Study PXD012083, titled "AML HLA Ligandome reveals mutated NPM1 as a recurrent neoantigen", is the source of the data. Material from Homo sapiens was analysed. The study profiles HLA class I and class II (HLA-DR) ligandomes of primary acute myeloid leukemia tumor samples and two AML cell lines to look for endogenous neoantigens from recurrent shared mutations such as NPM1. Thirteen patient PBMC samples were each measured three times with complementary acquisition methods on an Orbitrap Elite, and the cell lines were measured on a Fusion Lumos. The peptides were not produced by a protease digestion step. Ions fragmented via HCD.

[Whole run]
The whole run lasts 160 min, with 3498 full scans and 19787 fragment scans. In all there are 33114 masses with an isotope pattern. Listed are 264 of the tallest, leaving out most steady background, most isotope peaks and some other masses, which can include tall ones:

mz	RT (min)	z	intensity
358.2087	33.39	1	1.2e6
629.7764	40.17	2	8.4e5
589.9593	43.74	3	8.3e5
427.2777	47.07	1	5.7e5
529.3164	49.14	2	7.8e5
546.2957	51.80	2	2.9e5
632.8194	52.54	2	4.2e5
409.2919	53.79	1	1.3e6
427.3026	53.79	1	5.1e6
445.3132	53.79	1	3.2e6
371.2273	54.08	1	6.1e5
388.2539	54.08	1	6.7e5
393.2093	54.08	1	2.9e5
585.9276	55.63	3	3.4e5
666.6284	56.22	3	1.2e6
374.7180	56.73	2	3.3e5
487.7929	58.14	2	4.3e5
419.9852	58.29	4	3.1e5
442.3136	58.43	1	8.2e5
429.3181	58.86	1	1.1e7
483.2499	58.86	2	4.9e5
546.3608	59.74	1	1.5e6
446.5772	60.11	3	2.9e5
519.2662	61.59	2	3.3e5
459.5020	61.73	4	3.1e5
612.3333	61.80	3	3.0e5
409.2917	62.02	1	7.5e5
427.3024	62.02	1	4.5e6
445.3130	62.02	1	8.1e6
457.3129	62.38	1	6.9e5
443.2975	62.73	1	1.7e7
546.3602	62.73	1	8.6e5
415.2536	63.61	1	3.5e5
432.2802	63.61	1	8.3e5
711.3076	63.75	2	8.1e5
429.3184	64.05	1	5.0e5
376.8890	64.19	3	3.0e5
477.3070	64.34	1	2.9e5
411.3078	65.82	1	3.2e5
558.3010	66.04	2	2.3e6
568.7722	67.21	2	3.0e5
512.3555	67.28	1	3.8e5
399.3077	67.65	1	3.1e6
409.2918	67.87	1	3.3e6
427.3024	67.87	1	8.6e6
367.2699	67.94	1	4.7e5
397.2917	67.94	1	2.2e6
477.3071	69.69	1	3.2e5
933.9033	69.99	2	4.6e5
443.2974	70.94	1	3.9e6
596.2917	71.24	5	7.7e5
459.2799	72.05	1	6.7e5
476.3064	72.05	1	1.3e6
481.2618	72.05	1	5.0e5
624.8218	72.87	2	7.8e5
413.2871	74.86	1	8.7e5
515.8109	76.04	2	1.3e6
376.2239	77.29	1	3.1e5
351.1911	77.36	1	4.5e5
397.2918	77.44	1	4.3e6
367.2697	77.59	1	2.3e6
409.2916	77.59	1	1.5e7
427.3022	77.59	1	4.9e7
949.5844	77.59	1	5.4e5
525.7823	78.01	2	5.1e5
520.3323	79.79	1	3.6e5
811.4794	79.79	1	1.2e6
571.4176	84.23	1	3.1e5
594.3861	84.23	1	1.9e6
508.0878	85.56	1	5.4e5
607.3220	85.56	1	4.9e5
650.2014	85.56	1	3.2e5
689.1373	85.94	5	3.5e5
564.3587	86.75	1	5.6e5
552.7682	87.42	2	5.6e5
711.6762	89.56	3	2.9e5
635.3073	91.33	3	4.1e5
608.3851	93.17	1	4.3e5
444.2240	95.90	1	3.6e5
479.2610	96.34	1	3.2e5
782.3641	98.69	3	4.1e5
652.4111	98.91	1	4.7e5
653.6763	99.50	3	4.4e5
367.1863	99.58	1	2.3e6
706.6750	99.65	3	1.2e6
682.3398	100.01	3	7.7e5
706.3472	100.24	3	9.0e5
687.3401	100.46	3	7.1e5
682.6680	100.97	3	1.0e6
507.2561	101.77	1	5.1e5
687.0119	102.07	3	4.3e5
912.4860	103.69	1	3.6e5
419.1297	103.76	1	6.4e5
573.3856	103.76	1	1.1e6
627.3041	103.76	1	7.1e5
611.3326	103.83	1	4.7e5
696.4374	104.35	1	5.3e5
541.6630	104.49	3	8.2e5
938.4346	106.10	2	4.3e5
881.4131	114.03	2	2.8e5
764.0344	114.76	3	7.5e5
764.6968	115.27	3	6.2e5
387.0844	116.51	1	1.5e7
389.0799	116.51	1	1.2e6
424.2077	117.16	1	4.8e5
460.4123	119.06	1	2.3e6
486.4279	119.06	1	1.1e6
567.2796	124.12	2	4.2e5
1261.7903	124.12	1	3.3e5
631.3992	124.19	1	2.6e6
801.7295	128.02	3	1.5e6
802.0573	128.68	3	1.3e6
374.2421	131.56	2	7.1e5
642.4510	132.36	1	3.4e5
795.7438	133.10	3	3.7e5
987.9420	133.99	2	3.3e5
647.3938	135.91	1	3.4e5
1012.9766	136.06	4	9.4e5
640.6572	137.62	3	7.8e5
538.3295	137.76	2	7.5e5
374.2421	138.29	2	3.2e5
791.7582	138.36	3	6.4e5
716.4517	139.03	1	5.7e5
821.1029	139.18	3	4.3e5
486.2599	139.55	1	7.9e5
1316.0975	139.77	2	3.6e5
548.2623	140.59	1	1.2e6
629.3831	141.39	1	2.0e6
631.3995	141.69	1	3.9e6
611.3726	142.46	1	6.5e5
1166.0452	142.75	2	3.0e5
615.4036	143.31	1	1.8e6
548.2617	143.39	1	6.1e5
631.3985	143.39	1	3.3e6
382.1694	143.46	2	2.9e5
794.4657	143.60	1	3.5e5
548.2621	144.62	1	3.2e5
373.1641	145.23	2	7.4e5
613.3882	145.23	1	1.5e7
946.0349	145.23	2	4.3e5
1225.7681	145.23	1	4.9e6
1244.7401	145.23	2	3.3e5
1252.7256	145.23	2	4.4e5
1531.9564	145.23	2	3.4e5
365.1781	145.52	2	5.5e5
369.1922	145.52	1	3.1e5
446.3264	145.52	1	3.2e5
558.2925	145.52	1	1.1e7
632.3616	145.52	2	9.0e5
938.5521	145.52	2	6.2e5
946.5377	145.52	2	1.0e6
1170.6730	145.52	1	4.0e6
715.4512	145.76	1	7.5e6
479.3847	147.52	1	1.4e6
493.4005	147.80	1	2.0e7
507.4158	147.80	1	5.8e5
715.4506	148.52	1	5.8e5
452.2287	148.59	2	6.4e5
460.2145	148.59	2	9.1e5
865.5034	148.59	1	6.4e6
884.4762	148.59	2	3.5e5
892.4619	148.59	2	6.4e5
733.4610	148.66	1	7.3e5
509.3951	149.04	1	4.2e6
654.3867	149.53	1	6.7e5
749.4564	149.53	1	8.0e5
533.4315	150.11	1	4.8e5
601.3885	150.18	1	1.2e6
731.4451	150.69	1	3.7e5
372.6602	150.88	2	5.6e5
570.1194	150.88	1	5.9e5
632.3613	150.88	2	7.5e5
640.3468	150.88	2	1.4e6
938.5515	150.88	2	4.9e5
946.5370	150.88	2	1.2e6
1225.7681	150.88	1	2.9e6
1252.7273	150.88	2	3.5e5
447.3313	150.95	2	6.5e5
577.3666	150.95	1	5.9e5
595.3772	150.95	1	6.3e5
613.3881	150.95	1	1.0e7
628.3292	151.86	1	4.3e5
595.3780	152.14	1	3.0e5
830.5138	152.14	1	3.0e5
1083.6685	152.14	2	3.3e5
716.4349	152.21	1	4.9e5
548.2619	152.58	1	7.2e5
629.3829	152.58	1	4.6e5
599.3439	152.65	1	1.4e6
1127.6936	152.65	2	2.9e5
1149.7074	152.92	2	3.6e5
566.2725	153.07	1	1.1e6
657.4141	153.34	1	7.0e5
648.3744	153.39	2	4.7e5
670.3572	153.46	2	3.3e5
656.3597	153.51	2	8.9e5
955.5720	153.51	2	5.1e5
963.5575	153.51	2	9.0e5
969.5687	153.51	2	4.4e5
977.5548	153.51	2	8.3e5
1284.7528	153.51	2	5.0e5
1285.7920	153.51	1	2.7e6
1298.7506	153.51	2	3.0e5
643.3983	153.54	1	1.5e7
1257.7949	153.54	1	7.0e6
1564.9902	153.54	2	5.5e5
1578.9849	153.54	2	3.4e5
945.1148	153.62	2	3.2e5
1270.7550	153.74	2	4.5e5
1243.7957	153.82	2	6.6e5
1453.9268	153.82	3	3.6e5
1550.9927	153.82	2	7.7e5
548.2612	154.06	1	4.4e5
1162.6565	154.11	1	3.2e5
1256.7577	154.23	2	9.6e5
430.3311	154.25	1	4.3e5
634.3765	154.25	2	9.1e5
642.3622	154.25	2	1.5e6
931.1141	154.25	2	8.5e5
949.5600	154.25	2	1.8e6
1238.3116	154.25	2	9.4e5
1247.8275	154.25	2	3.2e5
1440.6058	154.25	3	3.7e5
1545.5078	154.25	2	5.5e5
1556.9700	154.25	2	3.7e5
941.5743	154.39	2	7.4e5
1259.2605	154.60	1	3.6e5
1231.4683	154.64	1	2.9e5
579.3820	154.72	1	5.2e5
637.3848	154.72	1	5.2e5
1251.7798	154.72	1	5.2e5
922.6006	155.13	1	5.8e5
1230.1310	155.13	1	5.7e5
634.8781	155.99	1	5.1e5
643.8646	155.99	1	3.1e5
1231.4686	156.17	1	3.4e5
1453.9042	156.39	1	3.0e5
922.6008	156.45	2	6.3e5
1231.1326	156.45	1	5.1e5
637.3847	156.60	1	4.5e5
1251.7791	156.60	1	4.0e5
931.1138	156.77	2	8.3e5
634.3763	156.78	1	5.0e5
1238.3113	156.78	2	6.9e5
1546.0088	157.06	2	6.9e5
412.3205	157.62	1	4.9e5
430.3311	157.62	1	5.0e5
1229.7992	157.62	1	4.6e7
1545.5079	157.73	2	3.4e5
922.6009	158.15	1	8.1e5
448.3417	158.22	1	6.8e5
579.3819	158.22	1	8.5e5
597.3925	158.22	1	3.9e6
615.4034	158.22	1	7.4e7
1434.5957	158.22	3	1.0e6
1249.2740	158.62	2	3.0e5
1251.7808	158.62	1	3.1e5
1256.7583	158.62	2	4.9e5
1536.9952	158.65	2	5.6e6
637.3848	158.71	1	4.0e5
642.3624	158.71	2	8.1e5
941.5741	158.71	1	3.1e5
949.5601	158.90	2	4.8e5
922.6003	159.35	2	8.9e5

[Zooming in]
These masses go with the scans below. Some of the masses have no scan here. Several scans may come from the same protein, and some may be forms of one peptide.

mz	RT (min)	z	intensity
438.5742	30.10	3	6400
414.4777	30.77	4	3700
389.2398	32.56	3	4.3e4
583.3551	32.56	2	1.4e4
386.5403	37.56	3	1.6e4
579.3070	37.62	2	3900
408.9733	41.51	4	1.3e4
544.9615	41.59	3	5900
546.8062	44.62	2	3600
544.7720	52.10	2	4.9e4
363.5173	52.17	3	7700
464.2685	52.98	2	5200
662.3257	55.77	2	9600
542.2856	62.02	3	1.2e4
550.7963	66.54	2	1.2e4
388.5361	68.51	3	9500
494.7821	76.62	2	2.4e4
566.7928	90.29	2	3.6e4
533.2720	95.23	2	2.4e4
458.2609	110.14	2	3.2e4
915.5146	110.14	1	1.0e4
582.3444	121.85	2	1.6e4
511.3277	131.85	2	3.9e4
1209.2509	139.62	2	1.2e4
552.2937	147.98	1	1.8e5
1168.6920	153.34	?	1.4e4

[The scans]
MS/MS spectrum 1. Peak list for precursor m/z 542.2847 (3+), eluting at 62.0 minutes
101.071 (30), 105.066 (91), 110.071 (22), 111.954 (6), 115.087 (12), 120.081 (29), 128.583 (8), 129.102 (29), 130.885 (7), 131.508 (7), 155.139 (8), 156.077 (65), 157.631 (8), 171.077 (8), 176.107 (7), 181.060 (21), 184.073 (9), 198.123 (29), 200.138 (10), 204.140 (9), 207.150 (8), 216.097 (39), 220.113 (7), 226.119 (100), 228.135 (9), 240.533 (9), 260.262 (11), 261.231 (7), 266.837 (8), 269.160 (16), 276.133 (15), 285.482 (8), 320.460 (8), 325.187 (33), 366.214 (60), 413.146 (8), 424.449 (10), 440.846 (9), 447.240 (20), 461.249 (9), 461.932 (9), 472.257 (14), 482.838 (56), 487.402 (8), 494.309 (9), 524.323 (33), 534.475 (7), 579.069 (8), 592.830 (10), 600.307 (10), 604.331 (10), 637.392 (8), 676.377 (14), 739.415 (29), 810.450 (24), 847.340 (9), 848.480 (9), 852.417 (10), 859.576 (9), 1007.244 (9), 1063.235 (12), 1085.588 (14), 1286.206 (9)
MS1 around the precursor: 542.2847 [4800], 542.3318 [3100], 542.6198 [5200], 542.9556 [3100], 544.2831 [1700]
Ranking: {"SQPQVFQAGTSKPLH": "high, 99%"}
Peak annotations: 156.08 y(1) +H; 269.16 y(2) +L; 366.21 y(3) +P; 494.31 y(4) +K; 739.42 y(7) +GTS; 810.45 y(8) +A; 1085.59 y(10) +FQ; 592.83 y(11)^2 +V; 216.10 b(2) +SQ; 461.25 y(9)-NH3^2; 325.19 internal PQV; 472.26 internal PQVF; 101.07 imm(Q); 110.07 imm(H); 120.08 imm(F)

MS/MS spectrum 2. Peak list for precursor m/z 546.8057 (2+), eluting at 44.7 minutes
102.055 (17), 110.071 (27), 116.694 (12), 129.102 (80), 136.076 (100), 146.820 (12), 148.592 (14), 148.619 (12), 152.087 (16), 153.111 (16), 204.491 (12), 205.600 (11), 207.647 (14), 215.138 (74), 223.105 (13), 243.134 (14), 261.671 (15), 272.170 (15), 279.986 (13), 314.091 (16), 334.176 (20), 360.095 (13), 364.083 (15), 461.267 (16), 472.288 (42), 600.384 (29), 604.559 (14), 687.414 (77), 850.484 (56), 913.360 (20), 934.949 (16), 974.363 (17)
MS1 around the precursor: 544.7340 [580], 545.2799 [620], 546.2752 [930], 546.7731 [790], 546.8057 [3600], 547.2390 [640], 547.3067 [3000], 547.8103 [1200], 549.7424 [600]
Ranking: {"ELYSKVTPR": "fairly high, 95%"}
Peak annotations: 272.17 y(2) +PR; 472.29 y(4) +VT; 600.38 y(5) +K; 687.41 y(6) +S; 850.48 y(7) +Y; 243.13 b(2) +EL; 102.06 a(1); 215.14 a(2); 136.08 imm(Y)

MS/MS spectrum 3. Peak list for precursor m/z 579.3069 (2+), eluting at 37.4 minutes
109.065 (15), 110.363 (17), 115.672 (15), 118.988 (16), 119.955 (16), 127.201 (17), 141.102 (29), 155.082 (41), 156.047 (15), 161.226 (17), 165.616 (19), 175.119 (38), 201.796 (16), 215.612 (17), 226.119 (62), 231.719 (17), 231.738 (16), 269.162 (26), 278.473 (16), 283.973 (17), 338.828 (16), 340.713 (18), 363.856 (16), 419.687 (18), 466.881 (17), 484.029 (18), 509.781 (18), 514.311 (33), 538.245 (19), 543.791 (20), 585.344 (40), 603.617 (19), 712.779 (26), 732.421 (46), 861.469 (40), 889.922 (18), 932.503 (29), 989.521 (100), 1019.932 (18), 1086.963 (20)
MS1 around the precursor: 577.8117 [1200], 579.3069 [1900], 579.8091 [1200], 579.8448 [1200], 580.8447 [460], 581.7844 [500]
Ranking: {"APGAEFAPNKR": "high, 99%"}
Peak annotations: 175.12 y(1) +R; 514.31 y(4) +PNK; 585.34 y(5) +A; 732.42 y(6) +F; 861.47 y(7) +E; 932.50 y(8) +A; 989.52 y(9) +G; 543.79 y(10)^2 +P; 226.12 b(3) +APG; 141.10 a(2); 155.08 internal PG

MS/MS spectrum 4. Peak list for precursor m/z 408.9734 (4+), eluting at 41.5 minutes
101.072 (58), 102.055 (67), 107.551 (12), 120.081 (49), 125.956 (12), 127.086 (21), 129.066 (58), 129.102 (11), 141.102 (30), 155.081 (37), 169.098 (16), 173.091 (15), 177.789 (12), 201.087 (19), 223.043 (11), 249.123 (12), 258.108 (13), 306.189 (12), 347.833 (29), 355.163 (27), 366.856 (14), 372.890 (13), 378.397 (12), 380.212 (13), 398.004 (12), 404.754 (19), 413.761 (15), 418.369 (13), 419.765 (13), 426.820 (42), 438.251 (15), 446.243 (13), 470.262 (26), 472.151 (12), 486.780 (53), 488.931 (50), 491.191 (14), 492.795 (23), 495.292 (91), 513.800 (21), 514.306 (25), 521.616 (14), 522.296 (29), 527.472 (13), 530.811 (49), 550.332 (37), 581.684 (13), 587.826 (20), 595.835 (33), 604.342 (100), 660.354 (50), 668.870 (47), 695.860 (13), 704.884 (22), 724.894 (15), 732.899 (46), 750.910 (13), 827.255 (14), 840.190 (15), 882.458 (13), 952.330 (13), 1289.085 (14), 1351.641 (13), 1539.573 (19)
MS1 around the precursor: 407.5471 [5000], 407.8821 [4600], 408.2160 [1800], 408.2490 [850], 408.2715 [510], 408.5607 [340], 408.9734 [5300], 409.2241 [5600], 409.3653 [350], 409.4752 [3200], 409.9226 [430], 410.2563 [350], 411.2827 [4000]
Ranking: {"APGAEFAPNKRRRY": "fairly high, 90%"}
Peak annotations: 495.29 y(7)^2; 530.81 y(8)^2 +A; 604.34 y(9)^2 +F; 668.87 y(10)^2 +E; 446.24 y(10)^3; 732.90 y(12)^2 +GA; 488.93 y(12)^3; 169.10 b(2) +AP; 438.25 y(6)-NH3^2; 486.78 y(7)-NH3^2; 522.30 y(8)-NH3^2; 595.84 y(9)-NH3^2; 660.35 y(10)-NH3^2; 695.86 y(11)-NH3^2; 141.10 a(2); 101.07 internal GA-CO; 127.09 internal PG-CO; 129.07 internal GA; 155.08 internal PG; 173.09 internal AE-CO; 201.09 internal AE; 258.11 internal GAE; 355.16 internal PGAE; 102.06 imm(E); 120.08 imm(F)

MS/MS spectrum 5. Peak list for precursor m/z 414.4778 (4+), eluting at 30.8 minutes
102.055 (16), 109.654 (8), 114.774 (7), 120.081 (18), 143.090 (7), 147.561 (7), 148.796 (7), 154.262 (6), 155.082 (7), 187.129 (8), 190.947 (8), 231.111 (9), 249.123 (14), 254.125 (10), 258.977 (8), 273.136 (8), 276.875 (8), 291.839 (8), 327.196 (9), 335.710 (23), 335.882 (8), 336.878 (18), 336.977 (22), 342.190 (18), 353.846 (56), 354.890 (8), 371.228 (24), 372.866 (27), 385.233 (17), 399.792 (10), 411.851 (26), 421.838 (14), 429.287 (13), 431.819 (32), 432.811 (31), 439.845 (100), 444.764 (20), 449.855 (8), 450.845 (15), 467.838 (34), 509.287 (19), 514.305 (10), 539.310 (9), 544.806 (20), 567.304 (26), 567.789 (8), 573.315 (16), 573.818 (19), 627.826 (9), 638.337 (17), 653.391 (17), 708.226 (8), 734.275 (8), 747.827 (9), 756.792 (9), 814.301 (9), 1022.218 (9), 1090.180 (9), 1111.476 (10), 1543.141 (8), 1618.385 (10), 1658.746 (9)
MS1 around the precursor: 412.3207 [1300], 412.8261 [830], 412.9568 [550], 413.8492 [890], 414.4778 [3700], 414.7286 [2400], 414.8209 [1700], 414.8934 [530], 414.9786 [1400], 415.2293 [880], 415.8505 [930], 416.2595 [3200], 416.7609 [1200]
Ranking: {"NRAAPGAEFAPNKRR": "high, 99%"}
Peak annotations: 335.71 y(5)^2; 371.23 y(6)^2 +A; 444.76 y(7)^2 +F; 509.29 y(8)^2 +E; 544.81 y(9)^2 +A; 573.32 y(10)^2 +G; 342.19 b(3) +NRA; 567.30 b(6) +APG; 638.34 b(7) +A; 653.39 y(5)-NH3; 327.20 y(5)-NH3^2; 254.13 b(2)-NH3; 539.31 a(6); 102.06 imm(E); 120.08 imm(F); 573.82 y(10)^2 iso1

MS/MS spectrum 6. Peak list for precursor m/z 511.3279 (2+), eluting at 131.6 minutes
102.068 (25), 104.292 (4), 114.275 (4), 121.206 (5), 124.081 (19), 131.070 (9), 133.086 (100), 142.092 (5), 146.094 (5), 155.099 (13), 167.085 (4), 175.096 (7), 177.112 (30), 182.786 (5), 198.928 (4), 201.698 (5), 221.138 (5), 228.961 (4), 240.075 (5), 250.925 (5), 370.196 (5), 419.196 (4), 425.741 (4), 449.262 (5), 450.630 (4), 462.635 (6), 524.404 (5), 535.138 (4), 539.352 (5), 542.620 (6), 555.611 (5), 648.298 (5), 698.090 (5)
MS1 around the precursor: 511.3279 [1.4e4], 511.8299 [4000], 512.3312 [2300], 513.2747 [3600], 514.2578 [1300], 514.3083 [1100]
Ranking: not identified

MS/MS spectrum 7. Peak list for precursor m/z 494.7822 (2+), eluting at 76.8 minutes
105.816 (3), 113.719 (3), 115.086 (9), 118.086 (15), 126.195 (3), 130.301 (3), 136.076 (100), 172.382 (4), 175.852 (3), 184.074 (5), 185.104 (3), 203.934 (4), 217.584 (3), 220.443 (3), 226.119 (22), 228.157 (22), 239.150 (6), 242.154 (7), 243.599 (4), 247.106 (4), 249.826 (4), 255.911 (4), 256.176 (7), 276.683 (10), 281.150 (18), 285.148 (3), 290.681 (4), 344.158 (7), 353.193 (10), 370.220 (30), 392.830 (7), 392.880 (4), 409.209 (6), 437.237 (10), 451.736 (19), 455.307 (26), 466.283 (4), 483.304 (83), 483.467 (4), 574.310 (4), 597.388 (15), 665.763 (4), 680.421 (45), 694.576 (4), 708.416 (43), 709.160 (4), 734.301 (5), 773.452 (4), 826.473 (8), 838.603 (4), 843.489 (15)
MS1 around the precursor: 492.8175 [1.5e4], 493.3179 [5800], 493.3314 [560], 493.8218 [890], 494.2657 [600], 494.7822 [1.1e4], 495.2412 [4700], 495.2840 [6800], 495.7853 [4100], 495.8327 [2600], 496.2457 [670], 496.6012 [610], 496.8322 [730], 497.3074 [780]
Ranking: {"VRNLPQYV": "fairly high, 90%"}
Peak annotations: 118.09 y(1) +V; 281.15 y(2) +Y; 409.21 y(3) +Q; 256.18 b(2) +VR; 370.22 b(3) +N; 483.30 b(4) +L; 242.15 b(4)^2; 290.68 b(5)^2 +P; 708.42 b(6) +Q; 239.15 b(2)-NH3; 353.19 b(3)-NH3; 466.28 b(4)-NH3; 455.31 a(4); 680.42 a(6); 226.12 internal PQ; 136.08 imm(Y)

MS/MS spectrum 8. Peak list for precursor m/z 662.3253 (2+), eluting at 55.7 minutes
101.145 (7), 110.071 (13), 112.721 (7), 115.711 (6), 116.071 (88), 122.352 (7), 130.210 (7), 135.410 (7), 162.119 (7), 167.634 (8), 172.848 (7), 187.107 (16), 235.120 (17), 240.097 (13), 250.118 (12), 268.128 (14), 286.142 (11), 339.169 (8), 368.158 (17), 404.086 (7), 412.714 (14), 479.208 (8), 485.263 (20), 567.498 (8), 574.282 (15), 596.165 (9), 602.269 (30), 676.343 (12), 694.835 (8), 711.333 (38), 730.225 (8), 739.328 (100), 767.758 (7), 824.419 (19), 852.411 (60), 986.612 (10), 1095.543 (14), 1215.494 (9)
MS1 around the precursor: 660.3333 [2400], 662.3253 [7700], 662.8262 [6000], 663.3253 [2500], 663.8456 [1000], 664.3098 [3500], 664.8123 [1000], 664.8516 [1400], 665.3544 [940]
Ranking: {"[-17.0265]-QQQPHHIPTSAP": "high, 99%"}
Peak annotations: 116.07 y(1) +P; 187.11 y(2) +A; 240.10 b(2) +[-17.0265]-QQ; 368.16 b(3) +Q; 602.27 b(5) +PH; 739.33 b(6) +H; 852.41 b(7) +I; 711.33 a(6); 824.42 a(7); 235.12 internal PH; 268.13 internal PTS-H2O; 286.14 internal PTS; 485.26 internal PHHI; 110.07 imm(H)

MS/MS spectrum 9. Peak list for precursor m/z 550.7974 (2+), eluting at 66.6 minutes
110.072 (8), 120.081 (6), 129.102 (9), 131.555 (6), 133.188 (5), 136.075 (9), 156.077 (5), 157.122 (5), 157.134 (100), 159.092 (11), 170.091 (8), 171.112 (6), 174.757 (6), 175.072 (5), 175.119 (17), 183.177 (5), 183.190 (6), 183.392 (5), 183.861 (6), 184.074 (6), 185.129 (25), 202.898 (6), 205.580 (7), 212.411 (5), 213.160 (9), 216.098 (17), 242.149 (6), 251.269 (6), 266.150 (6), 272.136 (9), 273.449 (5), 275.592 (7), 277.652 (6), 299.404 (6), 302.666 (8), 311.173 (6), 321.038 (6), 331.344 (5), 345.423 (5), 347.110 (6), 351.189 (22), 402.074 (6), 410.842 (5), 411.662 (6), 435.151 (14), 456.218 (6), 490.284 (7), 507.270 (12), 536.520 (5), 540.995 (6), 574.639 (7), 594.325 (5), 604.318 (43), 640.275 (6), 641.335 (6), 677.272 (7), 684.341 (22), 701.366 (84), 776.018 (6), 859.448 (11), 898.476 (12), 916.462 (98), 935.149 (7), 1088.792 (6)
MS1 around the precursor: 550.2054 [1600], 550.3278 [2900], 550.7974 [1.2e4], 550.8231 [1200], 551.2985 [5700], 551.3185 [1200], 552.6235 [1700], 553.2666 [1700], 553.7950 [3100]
Ranking: {"AIGGTPPAFNR": "fairly high, 95%"}
Peak annotations: 175.12 y(1) +R; 507.27 y(4) +AFN; 604.32 y(5) +P; 302.67 y(5)^2; 701.37 y(6) +P; 351.19 y(6)^2; 859.45 y(8) +GT; 916.46 y(9) +G; 185.13 b(2) +AI; 242.15 b(3) +G; 594.33 b(7); 272.14 y(2)-NH3; 684.34 y(6)-NH3; 157.13 a(2); 171.11 internal IG; 216.10 internal GGT; 266.15 internal PPA; 120.08 imm(F)

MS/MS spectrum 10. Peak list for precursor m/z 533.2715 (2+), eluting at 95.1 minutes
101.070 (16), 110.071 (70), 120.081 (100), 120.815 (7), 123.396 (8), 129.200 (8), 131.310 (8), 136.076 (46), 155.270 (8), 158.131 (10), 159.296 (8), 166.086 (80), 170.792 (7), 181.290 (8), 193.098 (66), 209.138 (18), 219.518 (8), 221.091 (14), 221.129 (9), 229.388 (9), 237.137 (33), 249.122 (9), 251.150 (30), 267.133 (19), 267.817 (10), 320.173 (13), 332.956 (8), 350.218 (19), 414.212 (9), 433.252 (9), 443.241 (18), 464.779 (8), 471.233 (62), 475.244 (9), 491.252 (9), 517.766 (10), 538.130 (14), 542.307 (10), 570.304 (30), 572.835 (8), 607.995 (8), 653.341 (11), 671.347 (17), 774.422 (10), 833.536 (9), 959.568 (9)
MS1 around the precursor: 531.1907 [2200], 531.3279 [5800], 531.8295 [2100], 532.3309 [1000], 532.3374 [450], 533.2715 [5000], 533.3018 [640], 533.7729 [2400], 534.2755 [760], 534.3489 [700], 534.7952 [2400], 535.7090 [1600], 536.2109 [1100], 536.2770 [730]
Ranking: {"GYIHVTQTF": "high, 99%"}
Peak annotations: 166.09 y(1) +F; 267.13 y(2) +T; 221.09 b(2) +GY; 471.23 b(4) +IH; 570.30 b(5) +V; 671.35 b(6) +T; 249.12 y(2)-H2O; 653.34 b(6)-H2O; 193.10 a(2); 443.24 a(4); 542.31 a(5); 251.15 internal IH; 350.22 internal IHV; 414.21 internal YIH; 101.07 imm(Q); 110.07 imm(H); 120.08 imm(F); 136.08 imm(Y)

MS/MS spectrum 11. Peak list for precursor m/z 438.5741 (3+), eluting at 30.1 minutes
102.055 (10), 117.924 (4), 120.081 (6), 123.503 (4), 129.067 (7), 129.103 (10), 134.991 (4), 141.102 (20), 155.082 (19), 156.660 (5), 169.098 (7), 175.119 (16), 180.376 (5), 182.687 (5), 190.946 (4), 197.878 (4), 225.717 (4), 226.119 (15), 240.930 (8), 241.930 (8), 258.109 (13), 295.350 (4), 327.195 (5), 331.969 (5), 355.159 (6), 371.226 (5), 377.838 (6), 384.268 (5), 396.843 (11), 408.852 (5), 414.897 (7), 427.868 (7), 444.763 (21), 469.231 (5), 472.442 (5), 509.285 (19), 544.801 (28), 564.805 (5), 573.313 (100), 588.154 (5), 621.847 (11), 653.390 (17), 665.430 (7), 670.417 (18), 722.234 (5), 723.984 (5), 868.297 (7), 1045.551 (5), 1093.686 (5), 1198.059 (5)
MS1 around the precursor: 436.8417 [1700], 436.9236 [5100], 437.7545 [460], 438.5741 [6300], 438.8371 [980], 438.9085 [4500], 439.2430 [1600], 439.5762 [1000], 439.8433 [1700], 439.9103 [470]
Against scan 3, this peptide measures about 156.10 Da heavier. Shared peaks include that scan's b(3) and y(1). Shifted by that mass, divided by the ion's charge: scan 3's y(4) to 670.42 (y(5) here), y(10)^2 to 621.85 (y(11)^2 here).
Ranking: {"APGAEFAPNKRR": "high, 99%"}
Peak annotations: 175.12 y(1) +R; 670.42 y(5); 371.23 y(6)^2 +A; 444.76 y(7)^2 +F; 509.29 y(8)^2 +E; 544.80 y(9)^2 +A; 573.31 y(10)^2 +G; 621.85 y(11)^2 +P; 414.90 y(11)^3; 169.10 b(2) +AP; 226.12 b(3) +G; 653.39 y(5)-NH3; 327.20 y(5)-NH3^2; 564.81 y(10)-NH3^2; 141.10 a(2); 129.07 internal GA; 155.08 internal PG; 258.11 internal GAE; 355.16 internal PGAE; 102.06 imm(E); 120.08 imm(F)

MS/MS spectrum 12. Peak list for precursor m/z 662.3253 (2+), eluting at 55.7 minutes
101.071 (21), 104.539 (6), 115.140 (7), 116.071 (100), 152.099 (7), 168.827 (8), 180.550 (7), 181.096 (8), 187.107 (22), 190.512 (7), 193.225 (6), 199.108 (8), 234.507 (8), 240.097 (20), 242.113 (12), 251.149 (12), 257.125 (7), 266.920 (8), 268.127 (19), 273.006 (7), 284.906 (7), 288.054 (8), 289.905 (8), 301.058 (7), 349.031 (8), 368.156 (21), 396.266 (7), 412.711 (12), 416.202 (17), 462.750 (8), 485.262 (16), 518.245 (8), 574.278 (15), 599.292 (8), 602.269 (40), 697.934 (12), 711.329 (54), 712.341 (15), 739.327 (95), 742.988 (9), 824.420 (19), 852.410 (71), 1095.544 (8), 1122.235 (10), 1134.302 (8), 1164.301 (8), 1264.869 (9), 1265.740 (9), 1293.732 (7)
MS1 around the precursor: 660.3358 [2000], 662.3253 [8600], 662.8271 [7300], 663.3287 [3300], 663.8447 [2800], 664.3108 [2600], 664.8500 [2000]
Same precursor as scan 8 and at about the same time. The peaks in common include that scan's b(2), b(3), b(5), b(6), b(7), y(1) and y(2).
Ranking: {"[-17.0265]-QQQPHHIPTSAP": "high, 99%"}
Peak annotations: 116.07 y(1) +P; 187.11 y(2) +A; 240.10 b(2) +[-17.0265]-QQ; 368.16 b(3) +Q; 602.27 b(5) +PH; 739.33 b(6) +H; 852.41 b(7) +I; 711.33 a(6); 824.42 a(7); 181.10 internal PT-H2O; 199.11 internal PT; 251.15 internal HI; 257.13 internal QQ; 485.26 internal PHHI; 101.07 imm(Q)

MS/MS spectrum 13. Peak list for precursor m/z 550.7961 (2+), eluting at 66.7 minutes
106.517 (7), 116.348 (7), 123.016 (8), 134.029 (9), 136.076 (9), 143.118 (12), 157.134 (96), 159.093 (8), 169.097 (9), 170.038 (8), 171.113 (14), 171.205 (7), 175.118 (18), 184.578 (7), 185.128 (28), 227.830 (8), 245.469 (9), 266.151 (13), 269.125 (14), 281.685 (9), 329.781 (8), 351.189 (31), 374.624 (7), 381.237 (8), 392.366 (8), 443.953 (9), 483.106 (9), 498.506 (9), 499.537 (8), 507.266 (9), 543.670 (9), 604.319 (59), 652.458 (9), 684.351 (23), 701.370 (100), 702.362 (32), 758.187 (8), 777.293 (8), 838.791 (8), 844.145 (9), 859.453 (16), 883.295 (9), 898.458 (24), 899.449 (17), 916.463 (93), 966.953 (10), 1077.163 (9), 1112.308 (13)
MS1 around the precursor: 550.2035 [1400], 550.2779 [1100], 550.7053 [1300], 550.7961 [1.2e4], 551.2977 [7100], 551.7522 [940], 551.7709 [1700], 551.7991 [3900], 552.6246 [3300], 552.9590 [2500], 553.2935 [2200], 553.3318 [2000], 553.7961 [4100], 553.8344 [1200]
The same precursor as scan 9 and at about the same time. Recurring here: that scan's b(2), y(1), y(4), y(5), y(6), y(6)^2 and y(9).
Ranking: {"AIGGTPPAFNR": "high, 99%"}
Peak annotations: 175.12 y(1) +R; 507.27 y(4) +AFN; 604.32 y(5) +P; 701.37 y(6) +P; 351.19 y(6)^2; 916.46 y(9) +GGT; 185.13 b(2) +AI; 684.35 y(6)-NH3; 898.46 y(9)-H2O; 157.13 a(2); 143.12 internal IG-CO; 169.10 internal PA; 171.11 internal IG; 266.15 internal PPA

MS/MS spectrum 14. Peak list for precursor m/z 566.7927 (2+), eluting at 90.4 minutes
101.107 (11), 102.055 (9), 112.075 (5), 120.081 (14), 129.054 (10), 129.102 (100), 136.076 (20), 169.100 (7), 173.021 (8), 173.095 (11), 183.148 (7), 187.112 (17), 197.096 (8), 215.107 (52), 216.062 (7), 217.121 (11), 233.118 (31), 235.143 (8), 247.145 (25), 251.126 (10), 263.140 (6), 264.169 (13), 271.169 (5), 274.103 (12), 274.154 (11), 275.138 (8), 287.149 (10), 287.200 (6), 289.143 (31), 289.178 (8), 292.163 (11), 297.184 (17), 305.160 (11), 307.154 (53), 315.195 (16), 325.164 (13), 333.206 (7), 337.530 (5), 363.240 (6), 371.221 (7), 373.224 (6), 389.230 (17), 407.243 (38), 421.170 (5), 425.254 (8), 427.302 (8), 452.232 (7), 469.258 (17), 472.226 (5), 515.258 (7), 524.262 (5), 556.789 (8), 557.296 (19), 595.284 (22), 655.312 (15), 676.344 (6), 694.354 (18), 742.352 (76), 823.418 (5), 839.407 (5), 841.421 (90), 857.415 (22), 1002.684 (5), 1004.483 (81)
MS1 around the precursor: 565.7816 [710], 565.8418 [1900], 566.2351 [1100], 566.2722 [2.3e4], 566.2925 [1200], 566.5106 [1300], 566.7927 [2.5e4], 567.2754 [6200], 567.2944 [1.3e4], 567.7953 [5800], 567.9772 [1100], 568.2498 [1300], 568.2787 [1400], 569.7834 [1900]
Ranking: {"KYVSGEFRF": "high, 99%"}
Peak annotations: 469.26 y(3) +FRF; 655.31 y(5) +GE; 742.35 y(6) +S; 841.42 y(7) +V; 1004.48 y(8) +Y; 292.16 b(2) +KY; 305.16 y(2)-NH3; 452.23 y(3)-NH3; 823.42 y(7)-H2O; 274.15 b(2)-H2O; 275.14 b(2)-NH3; 373.22 b(3)-H2O; 101.11 a(1); 264.17 a(2); 363.24 a(3); 274.10 internal SGE; 421.17 internal SGEF; 102.06 imm(E); 120.08 imm(F); 136.08 imm(Y)

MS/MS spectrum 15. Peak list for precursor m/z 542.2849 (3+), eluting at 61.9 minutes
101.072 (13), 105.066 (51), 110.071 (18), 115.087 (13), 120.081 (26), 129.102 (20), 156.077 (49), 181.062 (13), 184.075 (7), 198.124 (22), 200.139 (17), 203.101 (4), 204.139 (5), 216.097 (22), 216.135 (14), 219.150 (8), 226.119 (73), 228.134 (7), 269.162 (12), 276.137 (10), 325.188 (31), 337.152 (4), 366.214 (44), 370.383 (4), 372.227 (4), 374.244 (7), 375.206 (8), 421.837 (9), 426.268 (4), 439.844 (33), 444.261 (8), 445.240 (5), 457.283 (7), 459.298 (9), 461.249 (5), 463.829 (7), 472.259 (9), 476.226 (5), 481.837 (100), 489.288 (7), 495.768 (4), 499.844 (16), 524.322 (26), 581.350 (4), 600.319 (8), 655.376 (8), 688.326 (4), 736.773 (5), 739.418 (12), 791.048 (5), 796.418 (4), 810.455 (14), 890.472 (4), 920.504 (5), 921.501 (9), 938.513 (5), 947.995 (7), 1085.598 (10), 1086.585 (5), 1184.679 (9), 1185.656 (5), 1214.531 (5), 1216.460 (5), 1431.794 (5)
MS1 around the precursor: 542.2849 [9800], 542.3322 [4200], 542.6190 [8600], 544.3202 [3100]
The same precursor as scan 1 and at about the same time. The peaks in common include that scan's b(2), y(1), y(2), y(3), y(7), y(8) and y(10).
Ranking: {"SQPQVFQAGTSKPLH": "high, 99%"}
Peak annotations: 156.08 y(1) +H; 269.16 y(2) +L; 366.21 y(3) +P; 581.35 y(5) +SK; 739.42 y(7) +GT; 810.46 y(8) +A; 938.51 y(9) +Q; 1085.60 y(10) +F; 216.10 b(2) +SQ; 920.50 y(9)-H2O; 921.50 y(9)-NH3; 461.25 y(9)-NH3^2; 325.19 internal PQV; 375.21 internal QVF; 472.26 internal PQVF; 600.32 internal PQVFQ; 101.07 imm(Q); 110.07 imm(H); 120.08 imm(F)

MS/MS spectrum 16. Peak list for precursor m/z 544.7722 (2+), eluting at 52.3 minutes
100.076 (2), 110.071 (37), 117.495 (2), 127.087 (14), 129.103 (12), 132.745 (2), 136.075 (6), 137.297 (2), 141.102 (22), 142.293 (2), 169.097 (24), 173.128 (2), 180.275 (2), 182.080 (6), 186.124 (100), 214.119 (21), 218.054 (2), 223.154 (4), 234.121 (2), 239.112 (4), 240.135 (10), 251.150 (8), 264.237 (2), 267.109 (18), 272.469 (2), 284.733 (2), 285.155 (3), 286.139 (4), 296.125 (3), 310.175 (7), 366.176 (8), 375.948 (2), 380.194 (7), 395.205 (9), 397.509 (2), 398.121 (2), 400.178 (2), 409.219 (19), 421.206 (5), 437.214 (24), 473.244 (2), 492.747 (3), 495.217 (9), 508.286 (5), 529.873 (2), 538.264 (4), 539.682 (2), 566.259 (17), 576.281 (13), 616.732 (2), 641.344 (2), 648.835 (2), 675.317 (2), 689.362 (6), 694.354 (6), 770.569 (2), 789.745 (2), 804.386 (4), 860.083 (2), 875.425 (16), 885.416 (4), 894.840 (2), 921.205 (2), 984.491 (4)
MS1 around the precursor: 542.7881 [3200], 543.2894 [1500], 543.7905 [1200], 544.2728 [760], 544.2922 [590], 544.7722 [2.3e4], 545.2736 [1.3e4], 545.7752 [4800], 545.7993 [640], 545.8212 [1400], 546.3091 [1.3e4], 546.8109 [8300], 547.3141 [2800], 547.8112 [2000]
Ranking: {"NVADLHEKY": "high, 99%"}
Peak annotations: 182.08 y(1) +Y; 310.18 y(2) +K; 576.28 y(4) +HE; 689.36 y(5) +L; 804.39 y(6) +D; 875.43 y(7) +A; 214.12 b(2) +NV; 285.16 b(3) +A; 400.18 b(4) +D; 421.21 y(3)-H2O; 186.12 a(2); 223.15 internal LH-CO; 239.11 internal HE-CO; 251.15 internal LH; 267.11 internal HE; 286.14 internal VAD; 366.18 internal DLH; 380.19 internal LHE; 395.21 internal HEK; 437.21 internal ADLH; 495.22 internal DLHE; 508.29 internal LHEK; 110.07 imm(H); 136.08 imm(Y)

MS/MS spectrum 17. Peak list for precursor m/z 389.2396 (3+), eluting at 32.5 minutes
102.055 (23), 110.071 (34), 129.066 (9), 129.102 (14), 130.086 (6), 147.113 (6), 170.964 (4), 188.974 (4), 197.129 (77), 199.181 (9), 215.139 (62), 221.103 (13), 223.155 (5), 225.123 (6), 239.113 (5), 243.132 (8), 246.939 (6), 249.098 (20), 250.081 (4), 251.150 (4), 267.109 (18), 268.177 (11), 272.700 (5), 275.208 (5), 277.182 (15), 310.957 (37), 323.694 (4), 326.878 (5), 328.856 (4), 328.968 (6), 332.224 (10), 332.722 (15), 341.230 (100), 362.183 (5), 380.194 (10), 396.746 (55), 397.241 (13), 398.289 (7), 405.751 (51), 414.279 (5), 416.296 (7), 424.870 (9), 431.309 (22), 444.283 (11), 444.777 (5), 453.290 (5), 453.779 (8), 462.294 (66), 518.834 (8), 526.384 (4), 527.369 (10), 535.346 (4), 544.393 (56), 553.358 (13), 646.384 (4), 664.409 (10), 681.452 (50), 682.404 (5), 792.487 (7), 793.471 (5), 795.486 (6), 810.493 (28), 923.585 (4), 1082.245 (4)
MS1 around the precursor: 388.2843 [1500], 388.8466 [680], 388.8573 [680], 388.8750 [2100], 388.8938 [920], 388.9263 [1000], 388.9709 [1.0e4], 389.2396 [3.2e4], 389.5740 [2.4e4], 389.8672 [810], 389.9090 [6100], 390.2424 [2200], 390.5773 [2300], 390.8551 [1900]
Ranking: {"ELLEHIRKK": "high, 99%"}
Peak annotations: 147.11 y(1) +K; 275.21 y(2) +K; 431.31 y(3) +R; 544.39 y(4) +I; 272.70 y(4)^2; 681.45 y(5) +H; 341.23 y(5)^2; 810.49 y(6) +E; 405.75 y(6)^2; 923.59 y(7) +L; 462.29 y(7)^2; 518.83 y(8)^2 +L; 243.13 b(2) +EL; 129.10 y(1)-H2O; 130.09 y(1)-NH3; 414.28 y(3)-NH3; 526.38 y(4)-H2O; 527.37 y(4)-NH3; 792.49 y(6)-H2O; 793.47 y(6)-NH3; 396.75 y(6)-H2O^2; 397.24 y(6)-NH3^2; 453.29 y(7)-H2O^2; 453.78 y(7)-NH3^2; 225.12 b(2)-H2O; 102.06 a(1); 215.14 a(2); 223.16 internal HI-CO; 239.11 internal EH-CO; 249.10 internal EH-H2O; 251.15 internal HI; 267.11 internal EH; 362.18 internal LEH-H2O; 380.19 internal LEH; 398.29 internal IRK; 535.35 internal HIRK; 110.07 imm(H)

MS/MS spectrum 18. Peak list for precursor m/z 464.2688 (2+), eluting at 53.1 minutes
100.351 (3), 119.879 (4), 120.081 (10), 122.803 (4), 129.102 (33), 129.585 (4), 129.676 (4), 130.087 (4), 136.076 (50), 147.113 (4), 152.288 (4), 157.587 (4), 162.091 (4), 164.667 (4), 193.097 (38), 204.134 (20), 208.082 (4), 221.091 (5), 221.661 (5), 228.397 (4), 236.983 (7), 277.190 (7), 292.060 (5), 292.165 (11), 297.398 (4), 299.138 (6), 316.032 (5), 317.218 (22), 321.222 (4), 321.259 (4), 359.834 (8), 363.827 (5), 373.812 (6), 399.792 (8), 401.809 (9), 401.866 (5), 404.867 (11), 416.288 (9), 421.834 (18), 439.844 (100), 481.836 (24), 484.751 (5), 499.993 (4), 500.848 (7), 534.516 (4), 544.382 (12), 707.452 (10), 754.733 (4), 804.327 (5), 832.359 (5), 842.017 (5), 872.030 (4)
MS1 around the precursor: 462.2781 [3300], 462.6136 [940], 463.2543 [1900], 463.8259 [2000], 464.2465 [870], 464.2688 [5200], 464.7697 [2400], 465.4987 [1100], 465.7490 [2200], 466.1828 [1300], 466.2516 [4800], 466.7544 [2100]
Ranking: {"GYYKVLGK": "high, 99%"}
Peak annotations: 147.11 y(1) +K; 204.13 y(2) +G; 317.22 y(3) +L; 416.29 y(4) +V; 544.38 y(5) +K; 707.45 y(6) +Y; 221.09 b(2) +GY; 129.10 y(1)-H2O; 130.09 y(1)-NH3; 193.10 a(2); 136.08 imm(Y)

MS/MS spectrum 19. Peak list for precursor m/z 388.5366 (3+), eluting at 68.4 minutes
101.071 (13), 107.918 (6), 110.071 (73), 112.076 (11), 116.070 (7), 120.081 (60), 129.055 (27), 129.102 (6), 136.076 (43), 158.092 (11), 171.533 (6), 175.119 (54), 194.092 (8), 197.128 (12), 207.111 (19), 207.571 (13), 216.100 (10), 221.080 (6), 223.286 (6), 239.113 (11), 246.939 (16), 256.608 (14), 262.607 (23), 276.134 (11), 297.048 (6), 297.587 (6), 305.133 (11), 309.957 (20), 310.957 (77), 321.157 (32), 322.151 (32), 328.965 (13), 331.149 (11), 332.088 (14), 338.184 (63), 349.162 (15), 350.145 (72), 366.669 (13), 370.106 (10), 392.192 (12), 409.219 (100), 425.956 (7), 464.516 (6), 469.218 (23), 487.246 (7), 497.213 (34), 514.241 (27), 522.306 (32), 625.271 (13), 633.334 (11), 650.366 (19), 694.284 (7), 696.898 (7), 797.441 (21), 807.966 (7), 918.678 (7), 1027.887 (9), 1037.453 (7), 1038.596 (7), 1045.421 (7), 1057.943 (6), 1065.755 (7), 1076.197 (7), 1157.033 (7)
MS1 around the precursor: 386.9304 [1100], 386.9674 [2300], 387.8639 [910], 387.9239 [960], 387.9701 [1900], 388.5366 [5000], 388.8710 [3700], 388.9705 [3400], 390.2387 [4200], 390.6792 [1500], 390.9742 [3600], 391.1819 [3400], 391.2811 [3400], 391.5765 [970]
Ranking: {"QTHFQLAYR": "high, 99%"}
Peak annotations: 175.12 y(1) +R; 338.18 y(2) +Y; 409.22 y(3) +A; 522.31 y(4) +L; 650.37 y(5) +Q; 797.44 y(6) +F; 514.24 b(4); 158.09 y(1)-NH3; 321.16 y(2)-NH3; 392.19 y(3)-NH3; 633.33 y(5)-NH3; 349.16 b(3)-H2O; 350.15 b(3)-NH3; 497.21 b(4)-NH3; 625.27 b(5)-NH3; 101.07 a(1); 239.11 internal TH; 276.13 internal FQ; 110.07 imm(H); 120.08 imm(F); 136.08 imm(Y)

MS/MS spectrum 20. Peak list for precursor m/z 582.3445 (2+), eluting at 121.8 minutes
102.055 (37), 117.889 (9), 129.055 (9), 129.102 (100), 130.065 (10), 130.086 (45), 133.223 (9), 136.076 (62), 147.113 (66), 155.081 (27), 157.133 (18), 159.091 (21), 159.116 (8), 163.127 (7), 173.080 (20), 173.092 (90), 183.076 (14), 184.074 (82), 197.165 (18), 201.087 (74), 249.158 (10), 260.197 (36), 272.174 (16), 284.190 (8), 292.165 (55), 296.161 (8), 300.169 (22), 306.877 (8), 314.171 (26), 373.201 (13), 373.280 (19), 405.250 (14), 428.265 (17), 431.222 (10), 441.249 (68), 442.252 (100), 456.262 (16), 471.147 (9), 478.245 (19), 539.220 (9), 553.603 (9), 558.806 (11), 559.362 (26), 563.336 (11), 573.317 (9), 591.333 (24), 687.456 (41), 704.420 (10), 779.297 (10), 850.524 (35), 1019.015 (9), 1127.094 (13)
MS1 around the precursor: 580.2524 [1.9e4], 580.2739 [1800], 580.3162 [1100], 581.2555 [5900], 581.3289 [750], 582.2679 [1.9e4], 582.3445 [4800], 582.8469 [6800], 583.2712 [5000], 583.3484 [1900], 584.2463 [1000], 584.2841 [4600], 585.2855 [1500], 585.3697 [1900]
Ranking: {"EALYKWLLK": "high, 99%"}
Peak annotations: 147.11 y(1) +K; 260.20 y(2) +L; 373.28 y(3) +L; 559.36 y(4) +W; 687.46 y(5) +K; 850.52 y(6) +Y; 201.09 b(2) +EA; 314.17 b(3) +L; 129.10 y(1)-H2O; 130.09 y(1)-NH3; 183.08 b(2)-H2O; 296.16 b(3)-H2O; 102.06 a(1); 173.09 a(2); 272.17 internal WL-CO; 292.17 internal YK; 300.17 internal WL; 405.25 internal LYK; 428.27 internal KWL; 478.25 internal YKW; 591.33 internal LYKW; 136.08 imm(Y); 159.09 imm(W)

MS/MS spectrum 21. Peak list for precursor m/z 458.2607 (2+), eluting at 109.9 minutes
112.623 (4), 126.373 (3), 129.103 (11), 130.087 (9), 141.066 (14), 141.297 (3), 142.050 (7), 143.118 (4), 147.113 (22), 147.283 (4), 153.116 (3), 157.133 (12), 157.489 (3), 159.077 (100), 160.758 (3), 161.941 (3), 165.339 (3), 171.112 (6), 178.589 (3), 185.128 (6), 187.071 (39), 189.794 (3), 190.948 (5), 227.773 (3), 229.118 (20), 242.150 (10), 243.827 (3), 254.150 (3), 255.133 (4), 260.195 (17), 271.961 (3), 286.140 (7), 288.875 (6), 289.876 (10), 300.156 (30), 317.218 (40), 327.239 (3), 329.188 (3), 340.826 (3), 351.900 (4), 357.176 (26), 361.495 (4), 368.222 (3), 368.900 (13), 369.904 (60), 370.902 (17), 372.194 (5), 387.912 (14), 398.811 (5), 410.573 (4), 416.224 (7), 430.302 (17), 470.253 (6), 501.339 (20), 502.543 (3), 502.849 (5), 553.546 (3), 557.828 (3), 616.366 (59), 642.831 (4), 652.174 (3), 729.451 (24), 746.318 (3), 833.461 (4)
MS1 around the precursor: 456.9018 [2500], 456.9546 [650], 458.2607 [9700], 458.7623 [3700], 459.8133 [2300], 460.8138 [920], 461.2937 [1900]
Ranking: {"DALDALGLK": "high, 99%"}
Peak annotations: 147.11 y(1) +K; 260.20 y(2) +L; 317.22 y(3) +G; 430.30 y(4) +L; 501.34 y(5) +A; 616.37 y(6) +D; 729.45 y(7) +L; 187.07 b(2) +DA; 300.16 b(3) +L; 129.10 y(1)-H2O; 130.09 y(1)-NH3; 159.08 a(2); 143.12 internal LG-CO; 157.13 internal AL-CO; 171.11 internal LG; 185.13 internal AL; 229.12 internal LD; 242.15 internal ALG; 357.18 internal DALG

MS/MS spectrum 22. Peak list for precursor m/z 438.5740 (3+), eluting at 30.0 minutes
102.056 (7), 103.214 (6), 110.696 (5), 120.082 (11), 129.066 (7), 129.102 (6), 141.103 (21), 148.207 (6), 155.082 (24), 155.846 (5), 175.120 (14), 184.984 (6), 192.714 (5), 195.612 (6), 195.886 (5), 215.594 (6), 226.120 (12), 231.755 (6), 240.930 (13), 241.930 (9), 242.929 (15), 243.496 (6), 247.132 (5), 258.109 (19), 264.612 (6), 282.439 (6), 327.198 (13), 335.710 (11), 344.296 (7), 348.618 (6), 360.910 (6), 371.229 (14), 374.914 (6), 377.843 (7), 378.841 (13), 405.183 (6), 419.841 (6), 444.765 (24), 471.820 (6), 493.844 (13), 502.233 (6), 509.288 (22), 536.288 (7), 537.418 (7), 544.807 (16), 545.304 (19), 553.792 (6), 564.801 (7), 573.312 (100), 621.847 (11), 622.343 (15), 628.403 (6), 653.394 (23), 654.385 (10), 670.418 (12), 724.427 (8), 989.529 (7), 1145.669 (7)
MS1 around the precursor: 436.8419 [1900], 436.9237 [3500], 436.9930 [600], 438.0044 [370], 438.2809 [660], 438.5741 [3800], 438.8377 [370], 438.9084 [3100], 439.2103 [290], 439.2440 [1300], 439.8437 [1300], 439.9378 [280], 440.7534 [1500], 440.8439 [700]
The same precursor as scan 11 and at about the same time. Shared peaks include scan 11's y(1), y(5), y(6)^2, y(7)^2, y(8)^2, y(9)^2, y(10)^2 and y(11)^2.
Ranking: {"APGAEFAPNKRR": "high, 99%"}
Peak annotations: 175.12 y(1) +R; 670.42 y(5); 335.71 y(5)^2; 371.23 y(6)^2 +A; 444.77 y(7)^2 +F; 509.29 y(8)^2 +E; 544.81 y(9)^2 +A; 573.31 y(10)^2 +G; 621.85 y(11)^2 +P; 226.12 b(3) +APG; 653.39 y(5)-NH3; 327.20 y(5)-NH3^2; 724.43 y(6)-NH3; 536.29 y(9)-NH3^2; 564.80 y(10)-NH3^2; 141.10 a(2); 129.07 internal GA; 155.08 internal PG; 258.11 internal GAE; 405.18 internal GAEF; 502.23 internal PGAEF; 102.06 imm(E); 120.08 imm(F); 545.30 y(9)^2 iso1; 622.34 y(11)^2 iso1

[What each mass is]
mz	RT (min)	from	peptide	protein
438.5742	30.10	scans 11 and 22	APGAEFAPNKRR	NONO
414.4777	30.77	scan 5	NRAAPGAEFAPNKRR	NONO
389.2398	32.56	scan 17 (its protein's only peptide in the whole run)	ELLEHIRKK	RPS6KA4 (rests on one peptide)
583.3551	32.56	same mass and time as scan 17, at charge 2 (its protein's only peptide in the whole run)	ELLEHIRKK	RPS6KA4 (rests on one peptide)
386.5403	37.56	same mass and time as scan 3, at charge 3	APGAEFAPNKR	NONO
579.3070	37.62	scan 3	APGAEFAPNKR	NONO
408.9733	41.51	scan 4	APGAEFAPNKRRRY	NONO
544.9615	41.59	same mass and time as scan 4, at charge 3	APGAEFAPNKRRRY	NONO
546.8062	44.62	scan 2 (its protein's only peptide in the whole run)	ELYSKVTPR	UBASH3B (rests on one peptide)
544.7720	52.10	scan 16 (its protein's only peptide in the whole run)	NVADLHEKY	PSMB5 (rests on one peptide)
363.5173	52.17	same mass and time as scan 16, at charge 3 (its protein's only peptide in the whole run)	NVADLHEKY	PSMB5 (rests on one peptide)
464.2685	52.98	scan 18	GYYKVLGK	RPL27A
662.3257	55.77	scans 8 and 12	[-17.0265]-QQQPHHIPTSAP	LASP1
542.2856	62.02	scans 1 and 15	SQPQVFQAGTSKPLH	CAPRIN1
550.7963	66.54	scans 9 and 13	AIGGTPPAFNR	NONO
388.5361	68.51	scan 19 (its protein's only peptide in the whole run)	QTHFQLAYR	CASP2 (rests on one peptide)
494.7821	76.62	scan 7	VRNLPQYV	NONO
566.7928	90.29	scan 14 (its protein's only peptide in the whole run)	KYVSGEFRF	RIOK1 (rests on one peptide)
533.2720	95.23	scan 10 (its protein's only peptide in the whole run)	GYIHVTQTF	NKG7 (rests on one peptide)
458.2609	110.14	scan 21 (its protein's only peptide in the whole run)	DALDALGLK	POLR2L (rests on one peptide)
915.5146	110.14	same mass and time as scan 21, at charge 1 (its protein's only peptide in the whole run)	DALDALGLK	POLR2L (rests on one peptide)
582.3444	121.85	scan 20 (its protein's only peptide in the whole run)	EALYKWLLK	NCOA4 (rests on one peptide)
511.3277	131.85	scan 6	unknown	-
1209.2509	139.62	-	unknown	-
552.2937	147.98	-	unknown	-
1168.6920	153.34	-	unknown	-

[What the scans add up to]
- Scans 3, 4, 5, 7, 9, 11, 13 and 22: 6 peptides of Non-POU domain-containing octamer-binding protein (NONO, Q15233). These scans cover residues 152-159 and 446-471 of its 471 residues.